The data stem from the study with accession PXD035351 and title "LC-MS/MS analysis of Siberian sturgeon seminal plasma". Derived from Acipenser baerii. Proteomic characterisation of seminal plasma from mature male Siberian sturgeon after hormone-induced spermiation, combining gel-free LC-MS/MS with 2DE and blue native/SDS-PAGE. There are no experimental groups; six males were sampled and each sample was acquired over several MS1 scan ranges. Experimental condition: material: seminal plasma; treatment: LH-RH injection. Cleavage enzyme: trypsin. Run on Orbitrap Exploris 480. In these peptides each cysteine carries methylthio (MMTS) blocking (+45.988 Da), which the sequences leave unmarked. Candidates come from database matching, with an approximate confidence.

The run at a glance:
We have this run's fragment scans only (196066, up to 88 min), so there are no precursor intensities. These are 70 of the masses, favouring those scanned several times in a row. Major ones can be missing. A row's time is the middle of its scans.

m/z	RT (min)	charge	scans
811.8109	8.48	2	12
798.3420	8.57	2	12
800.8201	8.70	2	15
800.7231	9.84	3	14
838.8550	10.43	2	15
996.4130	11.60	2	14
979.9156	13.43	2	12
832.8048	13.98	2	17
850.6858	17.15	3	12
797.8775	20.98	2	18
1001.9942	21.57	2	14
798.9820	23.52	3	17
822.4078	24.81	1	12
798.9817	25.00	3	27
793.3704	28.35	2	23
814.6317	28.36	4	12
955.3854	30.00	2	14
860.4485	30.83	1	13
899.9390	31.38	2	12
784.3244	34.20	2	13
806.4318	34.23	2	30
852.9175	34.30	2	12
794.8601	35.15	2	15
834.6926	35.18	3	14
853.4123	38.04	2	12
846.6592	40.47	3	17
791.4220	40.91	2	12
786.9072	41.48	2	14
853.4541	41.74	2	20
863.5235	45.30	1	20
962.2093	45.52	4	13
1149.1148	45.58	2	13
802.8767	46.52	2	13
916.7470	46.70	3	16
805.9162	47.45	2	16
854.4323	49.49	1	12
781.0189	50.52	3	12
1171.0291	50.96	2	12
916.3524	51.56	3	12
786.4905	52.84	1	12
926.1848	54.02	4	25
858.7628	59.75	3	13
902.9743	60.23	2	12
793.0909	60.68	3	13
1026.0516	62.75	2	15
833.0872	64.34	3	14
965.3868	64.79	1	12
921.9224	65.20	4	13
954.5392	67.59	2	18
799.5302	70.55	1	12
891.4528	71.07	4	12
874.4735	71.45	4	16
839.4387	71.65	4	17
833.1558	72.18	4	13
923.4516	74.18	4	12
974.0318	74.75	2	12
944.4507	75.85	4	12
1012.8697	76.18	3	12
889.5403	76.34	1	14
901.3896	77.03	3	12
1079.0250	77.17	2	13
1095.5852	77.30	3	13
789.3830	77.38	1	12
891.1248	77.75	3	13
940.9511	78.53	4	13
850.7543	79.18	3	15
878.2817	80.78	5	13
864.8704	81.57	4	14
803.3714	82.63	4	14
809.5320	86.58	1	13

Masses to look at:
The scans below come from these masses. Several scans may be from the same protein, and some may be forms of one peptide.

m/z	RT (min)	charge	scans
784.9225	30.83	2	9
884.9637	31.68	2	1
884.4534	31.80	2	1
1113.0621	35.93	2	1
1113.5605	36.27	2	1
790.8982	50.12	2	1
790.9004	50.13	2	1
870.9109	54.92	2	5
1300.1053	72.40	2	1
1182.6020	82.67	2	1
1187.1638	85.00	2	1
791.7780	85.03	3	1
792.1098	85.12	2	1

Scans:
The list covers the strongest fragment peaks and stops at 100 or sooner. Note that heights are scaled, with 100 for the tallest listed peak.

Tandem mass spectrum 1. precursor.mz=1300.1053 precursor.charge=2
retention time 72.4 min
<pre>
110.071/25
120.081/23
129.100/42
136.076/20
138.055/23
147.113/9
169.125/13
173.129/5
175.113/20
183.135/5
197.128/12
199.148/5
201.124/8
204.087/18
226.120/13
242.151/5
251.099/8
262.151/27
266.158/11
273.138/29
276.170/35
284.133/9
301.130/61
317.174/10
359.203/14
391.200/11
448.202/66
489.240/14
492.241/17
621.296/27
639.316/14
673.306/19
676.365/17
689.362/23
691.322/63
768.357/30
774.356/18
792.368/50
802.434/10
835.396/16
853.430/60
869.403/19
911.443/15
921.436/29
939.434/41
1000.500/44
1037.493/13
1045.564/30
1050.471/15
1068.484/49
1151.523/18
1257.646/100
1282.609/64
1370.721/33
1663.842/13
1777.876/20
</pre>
Top hit: LSADECGVDYELPDGSVISLGQER with an M+1 precursor - 0.90
From: Actin-like protein 9 (EOD39_16758, A0A444V548, Acipenser ruthenus)
Fragment annotation: 1257.65 y12 | 1370.72 y13 | 1045.56 y10 | 689.36 y6 | 1777.88 y16 | 136.08 Imm-Y | 489.24 y4 | 802.43 y7 | 201.12 b2 | 173.13 a2

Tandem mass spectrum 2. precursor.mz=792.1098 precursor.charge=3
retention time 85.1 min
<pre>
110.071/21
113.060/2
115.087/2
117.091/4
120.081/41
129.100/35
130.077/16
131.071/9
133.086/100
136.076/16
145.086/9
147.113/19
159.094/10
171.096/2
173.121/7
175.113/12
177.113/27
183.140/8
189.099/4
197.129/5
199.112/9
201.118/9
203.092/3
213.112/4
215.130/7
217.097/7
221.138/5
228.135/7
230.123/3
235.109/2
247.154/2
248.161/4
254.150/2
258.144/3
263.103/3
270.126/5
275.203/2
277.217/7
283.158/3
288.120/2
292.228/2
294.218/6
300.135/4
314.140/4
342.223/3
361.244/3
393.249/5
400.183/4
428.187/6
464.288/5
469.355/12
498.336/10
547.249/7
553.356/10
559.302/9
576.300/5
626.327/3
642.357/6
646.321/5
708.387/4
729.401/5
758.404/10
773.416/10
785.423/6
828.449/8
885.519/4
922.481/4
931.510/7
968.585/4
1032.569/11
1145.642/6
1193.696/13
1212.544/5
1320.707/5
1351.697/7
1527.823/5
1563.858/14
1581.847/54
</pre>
Top hit: AISESGVAILSSLITSNQQIITK with an M+1 precursor - 0.65
From: Carboxylic ester hydrolase (EOD39_6125, A0A444UBJ5, Acipenser ruthenus), if the peptide is right
Fragment annotation: 147.11 y1 | 1032.57 y9 | 828.45 b9 | 931.51 y8 | 1145.64 y10 | 248.16 y2 | 708.39 y13-NH3²⁺ | 361.24 y3 | 254.15 b3-H2O

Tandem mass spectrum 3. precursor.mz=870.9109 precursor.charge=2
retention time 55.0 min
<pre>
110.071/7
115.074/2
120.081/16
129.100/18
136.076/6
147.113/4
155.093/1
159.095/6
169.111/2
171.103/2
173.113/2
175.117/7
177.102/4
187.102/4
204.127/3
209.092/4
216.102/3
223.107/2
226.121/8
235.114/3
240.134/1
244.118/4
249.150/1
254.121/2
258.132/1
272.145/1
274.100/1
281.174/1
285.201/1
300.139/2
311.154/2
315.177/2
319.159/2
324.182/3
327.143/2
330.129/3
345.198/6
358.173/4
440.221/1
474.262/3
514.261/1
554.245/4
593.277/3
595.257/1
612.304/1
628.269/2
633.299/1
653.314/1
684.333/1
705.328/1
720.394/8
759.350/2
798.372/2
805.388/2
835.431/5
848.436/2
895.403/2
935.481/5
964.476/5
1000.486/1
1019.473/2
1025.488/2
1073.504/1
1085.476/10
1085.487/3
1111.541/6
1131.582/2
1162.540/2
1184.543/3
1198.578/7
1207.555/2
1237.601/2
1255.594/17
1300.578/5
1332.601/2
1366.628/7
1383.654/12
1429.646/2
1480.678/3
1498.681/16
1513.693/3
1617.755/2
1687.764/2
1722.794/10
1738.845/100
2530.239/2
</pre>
Top hit: NKDQGSFEDFVEGLR - 0.99
From: Myosin light polypeptide 6 (EOD39_20495, A0A444UV94, Acipenser ruthenus)
Fragment annotation: 1255.59 y11 | 1498.68 y13 | 120.08 Imm-F | 1383.65 y12 | 226.12 b2-NH3 | 175.12 y1 | 1366.63 y12-NH3 | 1198.58 y10 | 1111.54 y9 | 964.48 y8 | 835.43 y7 | 358.17 b3 | 474.26 y4 | 1480.68 y13-H2O | 805.39 y14-NH3²⁺ | 759.35 b7-H2O

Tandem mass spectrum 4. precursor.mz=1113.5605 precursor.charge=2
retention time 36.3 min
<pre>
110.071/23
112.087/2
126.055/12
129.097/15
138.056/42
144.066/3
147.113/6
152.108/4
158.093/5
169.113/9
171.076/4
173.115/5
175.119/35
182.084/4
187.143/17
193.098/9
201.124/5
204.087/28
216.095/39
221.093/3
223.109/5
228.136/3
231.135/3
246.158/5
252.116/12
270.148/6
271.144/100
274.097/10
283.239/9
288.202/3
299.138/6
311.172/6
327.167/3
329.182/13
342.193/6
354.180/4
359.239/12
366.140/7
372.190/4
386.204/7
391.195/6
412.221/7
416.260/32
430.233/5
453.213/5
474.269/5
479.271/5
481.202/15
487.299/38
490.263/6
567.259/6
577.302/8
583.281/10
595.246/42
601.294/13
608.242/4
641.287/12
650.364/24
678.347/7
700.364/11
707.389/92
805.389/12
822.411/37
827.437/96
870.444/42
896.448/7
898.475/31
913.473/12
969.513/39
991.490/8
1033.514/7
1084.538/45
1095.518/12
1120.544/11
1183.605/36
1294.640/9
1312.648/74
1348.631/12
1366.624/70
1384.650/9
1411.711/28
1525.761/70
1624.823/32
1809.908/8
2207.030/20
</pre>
Top hit: SQLSGQVNVEVDAAPQQDLAR with an M+1 precursor - 0.99
From: Keratin, type I cytoskeletal 50 kDa (EOD39_4006, A0A444UK46, Acipenser ruthenus) (or a close relative)
Fragment annotation: 827.44 y7 | 1312.65 y12 | 1525.76 y14 | 1084.54 y10 | 969.51 y9 | 216.10 b2 | 1183.61 y11 | 175.12 y1 | 1624.82 y15 | 898.48 y8 | 1411.71 y13 | 601.29 b6 | 329.18 b3 | 913.47 b9 | 359.24 y3 | 700.36 b7 | 583.28 b6-H2O | 1294.64 y12-H2O | 1809.91 y17 | 386.20 int QLSG | 896.45 b9-NH3 | 311.17 b3-H2O | 201.12 int LS | 158.09 y1-NH3 | 246.16 y2 | 474.27 y4 | 372.19 int SGQV | 354.18 int PQQ | 228.14 int QV | 112.09 Imm-R-NH3

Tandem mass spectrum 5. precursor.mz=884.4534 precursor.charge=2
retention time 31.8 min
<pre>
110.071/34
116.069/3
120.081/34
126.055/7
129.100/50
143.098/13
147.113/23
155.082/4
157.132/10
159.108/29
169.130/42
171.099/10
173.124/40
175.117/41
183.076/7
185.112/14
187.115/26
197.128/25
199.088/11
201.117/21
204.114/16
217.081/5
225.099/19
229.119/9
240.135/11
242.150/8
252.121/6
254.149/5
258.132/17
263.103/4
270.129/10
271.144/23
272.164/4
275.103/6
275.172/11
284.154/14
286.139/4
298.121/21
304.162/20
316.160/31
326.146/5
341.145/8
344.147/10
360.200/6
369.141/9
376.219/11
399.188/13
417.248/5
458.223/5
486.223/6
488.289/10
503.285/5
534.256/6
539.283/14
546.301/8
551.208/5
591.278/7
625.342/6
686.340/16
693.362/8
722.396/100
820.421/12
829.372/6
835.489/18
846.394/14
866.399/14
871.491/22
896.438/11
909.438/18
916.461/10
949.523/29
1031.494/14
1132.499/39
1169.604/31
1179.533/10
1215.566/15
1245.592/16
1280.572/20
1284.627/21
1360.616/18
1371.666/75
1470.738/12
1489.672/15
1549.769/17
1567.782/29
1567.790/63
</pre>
Top hit: TVPVSDGYNLPHAIER - 0.99
From: Actin-like protein 9 (EOD39_16758, A0A444V548, Acipenser ruthenus)
Fragment annotation: 722.40 y6 | 1371.67 y12 | 1567.79 y14 | 175.12 y1 | 110.07 Imm-H | 1169.60 y10 | 949.52 y8 | 1284.63 y11 | 304.16 y2 | 835.49 y7 | 1549.77 y14-H2O | 686.34 y12²⁺ | 399.19 int PVSD | 1470.74 y13 | 488.29 y4 | 625.34 y5 | 417.25 y3

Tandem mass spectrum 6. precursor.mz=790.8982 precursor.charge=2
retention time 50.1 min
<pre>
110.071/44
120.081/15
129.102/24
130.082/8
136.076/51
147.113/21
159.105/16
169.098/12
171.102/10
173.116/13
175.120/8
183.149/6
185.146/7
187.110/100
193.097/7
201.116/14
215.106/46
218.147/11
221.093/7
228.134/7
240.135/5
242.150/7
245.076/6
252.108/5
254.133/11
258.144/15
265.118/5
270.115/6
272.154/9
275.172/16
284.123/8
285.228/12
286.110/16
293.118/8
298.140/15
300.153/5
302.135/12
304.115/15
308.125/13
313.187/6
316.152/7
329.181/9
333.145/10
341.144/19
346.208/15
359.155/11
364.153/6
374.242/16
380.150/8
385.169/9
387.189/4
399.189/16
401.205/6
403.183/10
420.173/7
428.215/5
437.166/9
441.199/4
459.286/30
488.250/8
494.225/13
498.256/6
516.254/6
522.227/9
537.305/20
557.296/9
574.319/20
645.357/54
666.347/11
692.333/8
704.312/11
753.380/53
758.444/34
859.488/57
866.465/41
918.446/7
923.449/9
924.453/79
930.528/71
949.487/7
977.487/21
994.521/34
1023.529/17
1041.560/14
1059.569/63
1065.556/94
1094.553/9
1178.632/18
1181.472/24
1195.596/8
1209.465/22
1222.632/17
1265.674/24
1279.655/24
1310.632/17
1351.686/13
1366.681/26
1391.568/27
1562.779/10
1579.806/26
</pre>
Top hit: DVSGYEATIADLQAK - 0.99
From: Keratin, type I cytoskeletal 50 kDa (EOD39_4006, A0A444UK46, Acipenser ruthenus) (or a close relative)
Fragment annotation: 187.11 a2 | 930.53 y9 | 1059.57 y10 | 859.49 y8 | 645.36 y6 | 136.08 Imm-Y | 215.11 b2 | 758.44 y7 | 459.29 y4 | 1366.68 y13 | 129.10 y1-H2O | 1279.66 y12 | 147.11 y1 | 574.32 y5 | 341.14 b4-H2O | 1222.63 y11 | 346.21 y3 | 1041.56 y10-H2O | 308.13 int SGY | 494.23 a5 | 302.14 b3 | 218.15 y2 | 359.16 b4 | 329.18 y3-NH3 | 522.23 b5 | 437.17 int SGYE | 557.30 y5-NH3 | 284.12 b3-H2O | 313.19 int LQA | 401.21 int TIAD | 364.15 int YEA | 428.22 int ADLQ | 300.15 int IAD
Likely co-fragmented peptide: VSESLAQLSEYVQK, charge 2, m/z 790.90; its peaks: 275.17 y2 | 316.15 b3 | 374.24 y3 | 403.18 b4 | 537.31 y4 | 666.35 y5 | 753.38 y6 | 866.47 y7 | 994.52 y8 | 1065.56 y9 | 1265.67 y11

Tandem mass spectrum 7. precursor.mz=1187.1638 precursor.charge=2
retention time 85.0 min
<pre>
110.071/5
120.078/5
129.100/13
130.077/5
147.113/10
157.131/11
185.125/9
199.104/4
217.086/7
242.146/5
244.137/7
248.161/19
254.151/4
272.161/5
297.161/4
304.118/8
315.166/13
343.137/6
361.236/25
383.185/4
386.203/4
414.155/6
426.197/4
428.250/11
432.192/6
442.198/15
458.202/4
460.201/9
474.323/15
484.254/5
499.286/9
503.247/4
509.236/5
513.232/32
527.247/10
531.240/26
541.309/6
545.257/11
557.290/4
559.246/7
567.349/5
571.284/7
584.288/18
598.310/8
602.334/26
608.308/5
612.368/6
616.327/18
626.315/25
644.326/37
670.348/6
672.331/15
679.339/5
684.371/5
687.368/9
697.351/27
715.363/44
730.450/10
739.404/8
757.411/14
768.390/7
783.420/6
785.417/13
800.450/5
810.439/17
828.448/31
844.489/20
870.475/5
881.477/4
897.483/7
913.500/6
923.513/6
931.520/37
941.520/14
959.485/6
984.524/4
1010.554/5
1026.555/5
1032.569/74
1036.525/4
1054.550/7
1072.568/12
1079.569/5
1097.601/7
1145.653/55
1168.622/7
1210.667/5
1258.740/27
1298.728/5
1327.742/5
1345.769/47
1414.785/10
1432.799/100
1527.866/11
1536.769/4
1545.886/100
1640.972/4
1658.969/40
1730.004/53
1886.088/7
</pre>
Top hit: AISESGVAILSSLITSNQQIITK - 0.99
From: Carboxylic ester hydrolase (EOD39_6125, A0A444UBJ5, Acipenser ruthenus)
Fragment annotation: 1545.89 y14 | 1432.80 y13 | 1032.57 y9 | 1145.65 y10 | 1730.00 y16 | 1345.77 y12 | 715.36 b8 | 1658.97 y15 | 931.52 y8 | 644.33 b7 | 828.45 b9 | 1258.74 y11 | 697.35 b8-H2O | 626.32 b7-H2O | 844.49 y7 | 248.16 y2 | 616.33 a7 | 810.44 b9-H2O | 315.17 int SGVA | 545.26 b6 | 1527.87 y14-H2O | 527.25 b6-H2O | 730.45 y6 | 1414.79 y13-H2O | 147.11 y1 | 687.37 a8 | 1886.09 y18 | 923.51 b10-H2O | 272.16 b3 | 484.25 int NQQI | 1210.67 b13-H2O | 1010.55 b11-H2O | 800.45 a9 | 1640.97 y15-H2O | 458.20 int SNQQ | 254.15 b3-H2O

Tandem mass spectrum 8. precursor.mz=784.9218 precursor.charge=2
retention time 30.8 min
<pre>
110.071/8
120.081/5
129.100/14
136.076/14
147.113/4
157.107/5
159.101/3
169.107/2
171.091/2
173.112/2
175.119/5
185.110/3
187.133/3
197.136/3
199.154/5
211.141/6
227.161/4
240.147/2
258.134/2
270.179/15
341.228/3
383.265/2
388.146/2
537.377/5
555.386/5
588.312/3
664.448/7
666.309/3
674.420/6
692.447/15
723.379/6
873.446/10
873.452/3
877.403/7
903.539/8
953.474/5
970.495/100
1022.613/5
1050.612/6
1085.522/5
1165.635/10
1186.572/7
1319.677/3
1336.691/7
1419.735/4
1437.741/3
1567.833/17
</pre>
Top hit: GVLLTDPPTSPTTNR - 0.99
From: Actin-like protein 9 (EOD39_16758, A0A444V548, Acipenser ruthenus)
Fragment annotation: 970.50 y9 | 270.18 b3 | 873.45 y8 | 1186.57 y11 | 1085.52 y10 | 953.47 y9-NH3 | 175.12 y1 | 157.11 y1-H2O | 588.31 y5 | 383.27 b4

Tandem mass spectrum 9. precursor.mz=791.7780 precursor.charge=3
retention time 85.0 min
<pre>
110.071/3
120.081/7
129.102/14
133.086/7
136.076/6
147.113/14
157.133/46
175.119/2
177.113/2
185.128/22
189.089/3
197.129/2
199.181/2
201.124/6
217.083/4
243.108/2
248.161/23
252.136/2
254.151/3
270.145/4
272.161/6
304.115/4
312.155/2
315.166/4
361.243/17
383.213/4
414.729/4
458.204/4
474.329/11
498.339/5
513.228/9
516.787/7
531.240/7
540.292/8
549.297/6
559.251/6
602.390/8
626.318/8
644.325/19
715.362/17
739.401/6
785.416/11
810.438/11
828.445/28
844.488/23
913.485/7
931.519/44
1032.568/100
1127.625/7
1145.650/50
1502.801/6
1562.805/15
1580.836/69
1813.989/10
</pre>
Same neutral mass as scan 7, in a different charge state and at about the same time. Recurring here: that scan's b8, b9, y1, y2, y7, y8, y9 and y10.
Top hit: AISESGVAILSSLITSNQQIITK - 0.99
From: Carboxylic ester hydrolase (EOD39_6125, A0A444UBJ5, Acipenser ruthenus)
Fragment annotation: 1032.57 y9 | 1145.65 y10 | 157.13 a2 | 931.52 y8 | 828.45 b9 | 844.49 y7 | 248.16 y2 | 185.13 b2 | 644.33 b7 | 715.36 b8 | 361.24 y3 | 147.11 y1 | 129.10 y1-H2O | 474.33 y4 | 810.44 b9-H2O | 626.32 b7-H2O | 602.39 y5 | 516.79 y9²⁺ | 201.12 int IS | 272.16 b3 | 315.17 int SGVA | 217.08 int SE | 304.12 int SES | 189.09 int TS | 254.15 b3-H2O | 243.11 int NQ

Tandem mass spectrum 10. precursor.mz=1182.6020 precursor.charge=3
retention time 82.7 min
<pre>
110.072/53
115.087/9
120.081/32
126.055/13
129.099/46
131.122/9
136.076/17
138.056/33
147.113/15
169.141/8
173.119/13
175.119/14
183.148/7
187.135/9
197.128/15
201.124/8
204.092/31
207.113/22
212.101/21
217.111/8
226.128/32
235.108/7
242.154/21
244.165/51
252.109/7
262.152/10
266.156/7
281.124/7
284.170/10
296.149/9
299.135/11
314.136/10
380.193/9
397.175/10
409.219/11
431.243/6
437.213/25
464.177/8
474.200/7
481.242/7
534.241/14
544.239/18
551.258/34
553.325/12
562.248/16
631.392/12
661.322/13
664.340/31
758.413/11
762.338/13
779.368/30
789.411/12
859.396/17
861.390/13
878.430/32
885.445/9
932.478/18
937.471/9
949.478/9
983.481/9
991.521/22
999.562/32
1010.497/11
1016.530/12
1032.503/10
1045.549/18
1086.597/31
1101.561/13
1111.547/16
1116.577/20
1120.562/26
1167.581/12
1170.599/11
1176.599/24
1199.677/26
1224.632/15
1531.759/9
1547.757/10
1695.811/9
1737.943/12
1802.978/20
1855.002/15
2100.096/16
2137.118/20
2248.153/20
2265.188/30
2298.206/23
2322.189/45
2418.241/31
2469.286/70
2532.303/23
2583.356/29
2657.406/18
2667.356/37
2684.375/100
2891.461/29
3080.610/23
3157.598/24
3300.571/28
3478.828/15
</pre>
Top hit: SFGGDPNSVTIFGESAGGASVSAHILSPLSTGLFHK with an M+1 precursor - 0.80; else SFGGDPN(deam)SVTIFGESAGGASVSAHILSPLSTGLFHK - 0.10
The extra dalton could be deamidation or an isotope peak.
From: Carboxylic ester hydrolase (EOD39_6125, A0A444UBJ5, Acipenser ruthenus)
Fragment annotation, taking the likeliest candidate: 2684.38 y27 | 110.07 Imm-H | 2667.36 y27-NH3 | 999.56 y9 | 120.08 Imm-F | 1086.60 y10 | 2583.36 y26 | 1199.68 y11 | 1176.60 parent-NH3³⁺ | 207.11 a2 | 2248.15 y23-H2O | 2137.12 y22 | 147.11 y1 | 861.39 b9 | 789.41 y7 | 409.22 int SAHI | 299.14 int PNS | 284.17 y2 | 464.18 b5 | 281.12 int PNS-H2O | 235.11 b2 | 431.24 y3

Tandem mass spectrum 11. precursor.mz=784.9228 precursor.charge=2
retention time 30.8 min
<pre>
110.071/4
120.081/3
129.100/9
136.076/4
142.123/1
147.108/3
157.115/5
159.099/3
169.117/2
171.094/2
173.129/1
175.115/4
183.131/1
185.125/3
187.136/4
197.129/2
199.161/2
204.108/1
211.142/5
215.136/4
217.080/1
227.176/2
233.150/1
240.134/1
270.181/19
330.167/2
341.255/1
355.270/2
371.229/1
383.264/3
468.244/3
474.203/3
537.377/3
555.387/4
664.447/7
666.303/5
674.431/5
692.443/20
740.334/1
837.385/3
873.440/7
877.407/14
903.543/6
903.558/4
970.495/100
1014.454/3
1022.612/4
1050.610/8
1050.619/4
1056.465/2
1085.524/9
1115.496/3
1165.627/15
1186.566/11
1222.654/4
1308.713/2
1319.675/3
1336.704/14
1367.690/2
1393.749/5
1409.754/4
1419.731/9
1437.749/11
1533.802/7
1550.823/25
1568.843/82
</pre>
The same precursor as scan 8 and at about the same time. Recurring here: that scan's b3, b4, y8, y9, y10 and y11.
Top hit: GVLLTDPPTSPTTNR - 0.90
From: Actin-like protein 9 (EOD39_16758, A0A444V548, Acipenser ruthenus)
Fragment annotation: 970.50 y9 | 270.18 b3 | 1186.57 y11 | 1085.52 y10 | 129.10 a2 | 873.44 y8 | 383.26 b4 | 330.17 int LTD | 355.27 a4

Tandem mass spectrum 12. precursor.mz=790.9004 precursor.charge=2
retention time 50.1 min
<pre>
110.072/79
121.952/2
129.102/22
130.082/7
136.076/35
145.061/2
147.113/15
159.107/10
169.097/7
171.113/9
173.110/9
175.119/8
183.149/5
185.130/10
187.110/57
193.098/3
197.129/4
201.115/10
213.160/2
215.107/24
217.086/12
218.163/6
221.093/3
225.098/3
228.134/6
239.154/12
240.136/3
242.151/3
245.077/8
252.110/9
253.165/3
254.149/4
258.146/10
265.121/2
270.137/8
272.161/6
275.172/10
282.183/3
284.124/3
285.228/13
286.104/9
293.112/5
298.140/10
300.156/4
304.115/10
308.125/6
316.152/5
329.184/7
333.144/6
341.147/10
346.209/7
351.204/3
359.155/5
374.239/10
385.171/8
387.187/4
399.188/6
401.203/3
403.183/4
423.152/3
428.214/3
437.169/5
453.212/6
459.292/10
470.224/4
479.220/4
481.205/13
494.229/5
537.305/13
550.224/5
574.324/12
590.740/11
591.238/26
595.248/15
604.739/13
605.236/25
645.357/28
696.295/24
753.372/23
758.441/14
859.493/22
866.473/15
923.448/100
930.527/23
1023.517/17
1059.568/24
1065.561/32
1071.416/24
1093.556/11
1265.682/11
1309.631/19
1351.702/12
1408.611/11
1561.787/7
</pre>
Same precursor as scan 6 and at about the same time. Recurring here: scan 6's y3, y4, y5, y6, y7, y8, y9 and y10.
Top hit: DVSGYEATIADLQAK - 0.85
From: Keratin, type I cytoskeletal 50 kDa (EOD39_4006, A0A444UK46, Acipenser ruthenus) (or a close relative)
Fragment annotation: 187.11 a2 | 136.08 Imm-Y | 645.36 y6 | 1059.57 y10 | 930.53 y9 | 859.49 y8 | 129.10 y1-H2O | 147.11 y1 | 758.44 y7 | 574.32 y5 | 341.15 b4-H2O | 459.29 y4 | 329.18 y3-NH3 | 346.21 y3 | 308.13 int SGY | 437.17 int SGYE | 359.16 b4 | 300.16 int IAD | 284.12 b3-H2O | 428.21 int ADLQ | 401.20 int TIAD
Likely co-fragmented peptide: VSESLAQLSEYVQK, charge 2, m/z 790.90; its peaks: 275.17 y2 | 316.15 b3 | 374.24 y3 | 403.18 b4 | 537.31 y4 | 1065.56 y9 | 1265.68 y11

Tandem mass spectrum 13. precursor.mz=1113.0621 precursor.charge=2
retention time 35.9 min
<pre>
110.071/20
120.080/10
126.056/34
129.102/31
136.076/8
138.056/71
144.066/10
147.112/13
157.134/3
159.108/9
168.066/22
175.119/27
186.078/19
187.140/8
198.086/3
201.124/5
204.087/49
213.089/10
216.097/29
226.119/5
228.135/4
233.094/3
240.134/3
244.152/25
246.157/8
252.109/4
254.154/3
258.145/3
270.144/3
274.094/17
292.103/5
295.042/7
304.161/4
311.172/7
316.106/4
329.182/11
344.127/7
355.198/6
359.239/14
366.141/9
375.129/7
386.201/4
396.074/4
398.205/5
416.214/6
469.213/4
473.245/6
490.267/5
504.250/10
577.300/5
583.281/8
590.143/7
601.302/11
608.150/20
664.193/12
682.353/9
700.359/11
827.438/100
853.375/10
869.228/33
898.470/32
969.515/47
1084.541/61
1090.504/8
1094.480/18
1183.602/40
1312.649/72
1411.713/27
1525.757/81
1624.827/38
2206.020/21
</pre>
Top hit: SQLSGQVNVEVDAAPQQDLAR - 0.99
From: Keratin, type I cytoskeletal 50 kDa (EOD39_4006, A0A444UK46, Acipenser ruthenus) (or a close relative)
Fragment annotation: 827.44 y7 | 1525.76 y14 | 1312.65 y12 | 1084.54 y10 | 969.52 y9 | 1183.60 y11 | 1624.83 y15 | 898.47 y8 | 216.10 b2 | 175.12 y1 | 1411.71 y13 | 359.24 y3 | 700.36 b7 | 601.30 b6 | 329.18 b3 | 682.35 b7-H2O | 246.16 y2 | 583.28 b6-H2O | 311.17 b3-H2O | 416.21 b4 | 473.25 b5 | 201.12 int LS | 398.21 b4-H2O | 226.12 int PQ | 386.20 int QLSG | 228.14 int QV | 240.13 int AAP | 258.15 int LSG | 198.09 b2-H2O

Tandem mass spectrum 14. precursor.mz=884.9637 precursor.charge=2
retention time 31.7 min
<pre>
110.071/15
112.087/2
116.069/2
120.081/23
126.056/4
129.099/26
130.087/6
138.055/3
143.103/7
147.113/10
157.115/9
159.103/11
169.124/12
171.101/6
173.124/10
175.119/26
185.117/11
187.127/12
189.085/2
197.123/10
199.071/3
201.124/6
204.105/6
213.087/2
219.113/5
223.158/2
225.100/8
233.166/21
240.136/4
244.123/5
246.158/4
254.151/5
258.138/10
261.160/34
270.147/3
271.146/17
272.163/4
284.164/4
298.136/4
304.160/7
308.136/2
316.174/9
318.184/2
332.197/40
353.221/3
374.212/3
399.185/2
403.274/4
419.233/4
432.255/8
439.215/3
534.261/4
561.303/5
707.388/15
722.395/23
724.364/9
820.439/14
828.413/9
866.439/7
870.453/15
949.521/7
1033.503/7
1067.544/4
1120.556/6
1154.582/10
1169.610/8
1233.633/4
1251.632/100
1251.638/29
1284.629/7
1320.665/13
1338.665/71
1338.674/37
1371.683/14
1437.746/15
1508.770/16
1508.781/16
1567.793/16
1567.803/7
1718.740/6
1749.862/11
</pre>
Top hit: TVPVSDGYNLPHAIER with an M+1 precursor - 0.85
From: Actin-like protein 9 (EOD39_16758, A0A444V548, Acipenser ruthenus)
Fragment annotation: 175.12 y1 | 722.40 y6 | 1567.79 y14 | 110.07 Imm-H | 1371.68 y12 | 724.36 b14-NH3²⁺ | 1169.61 y10 | 304.16 y2 | 1284.63 y11 | 949.52 y8 | 201.12 b2 | 112.09 Imm-R-NH3

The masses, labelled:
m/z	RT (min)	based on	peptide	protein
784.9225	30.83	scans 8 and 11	GVLLTDPPTSPTTNR	Actin-like protein 9 (A0A444V548)
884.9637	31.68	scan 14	TVPVSDGYNLPHAIER with an M+1 precursor	Actin-like protein 9 (A0A444V548)
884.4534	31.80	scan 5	TVPVSDGYNLPHAIER	Actin-like protein 9 (A0A444V548)
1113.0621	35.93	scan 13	SQLSGQVNVEVDAAPQQDLAR	Keratin, type I cytoskeletal 50 kDa (A0A444UK46) (or a close relative)
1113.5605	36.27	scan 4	SQLSGQVNVEVDAAPQQDLAR with an M+1 precursor	Keratin, type I cytoskeletal 50 kDa (A0A444UK46) (or a close relative)
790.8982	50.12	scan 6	DVSGYEATIADLQAK	Keratin, type I cytoskeletal 50 kDa (A0A444UK46) (or a close relative)
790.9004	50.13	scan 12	DVSGYEATIADLQAK	Keratin, type I cytoskeletal 50 kDa (A0A444UK46) (or a close relative)
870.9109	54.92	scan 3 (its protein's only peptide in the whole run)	NKDQGSFEDFVEGLR	Myosin light polypeptide 6 (A0A444UV94) (rests on one peptide)
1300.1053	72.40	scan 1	LSADECGVDYELPDGSVISLGQER with an M+1 precursor	Actin-like protein 9 (A0A444V548)
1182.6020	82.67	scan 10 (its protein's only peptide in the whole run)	SFGGDPNSVTIFGESAGGASVSAHILSPLSTGLFHK with an M+1 precursor (uncertain)	Carboxylic ester hydrolase (A0A444UBJ5) (rests on one peptide)
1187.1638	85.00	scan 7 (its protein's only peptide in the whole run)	AISESGVAILSSLITSNQQIITK	Carboxylic ester hydrolase (A0A444UBJ5) (rests on one peptide)
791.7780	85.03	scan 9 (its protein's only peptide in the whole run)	AISESGVAILSSLITSNQQIITK	Carboxylic ester hydrolase (A0A444UBJ5) (rests on one peptide)
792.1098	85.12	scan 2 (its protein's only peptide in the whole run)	AISESGVAILSSLITSNQQIITK with an M+1 precursor (uncertain)	Carboxylic ester hydrolase (A0A444UBJ5), if the peptide is right (rests on one peptide)

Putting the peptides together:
- Scans 1, 5, 8, 11 and 14: 3 peptides of Actin-like protein 9 (EOD39_16758, A0A444V548, Acipenser ruthenus). These scans cover residues 165-179, 225-240 and 290-313 of its 434 residues.
- Scans 4, 6, 12 and 13: 2 peptides of Keratin, type I cytoskeletal 50 kDa (EOD39_4006, A0A444UK46, Acipenser ruthenus). These scans cover residues 145-159 and 246-266 of its 360 residues.
- Scans 7, 9 and 10: 2 peptides of Carboxylic ester hydrolase (EOD39_6125, A0A444UBJ5, Acipenser ruthenus). These scans cover residues 190-248 of its 539 residues. Scan 2 may belong here too.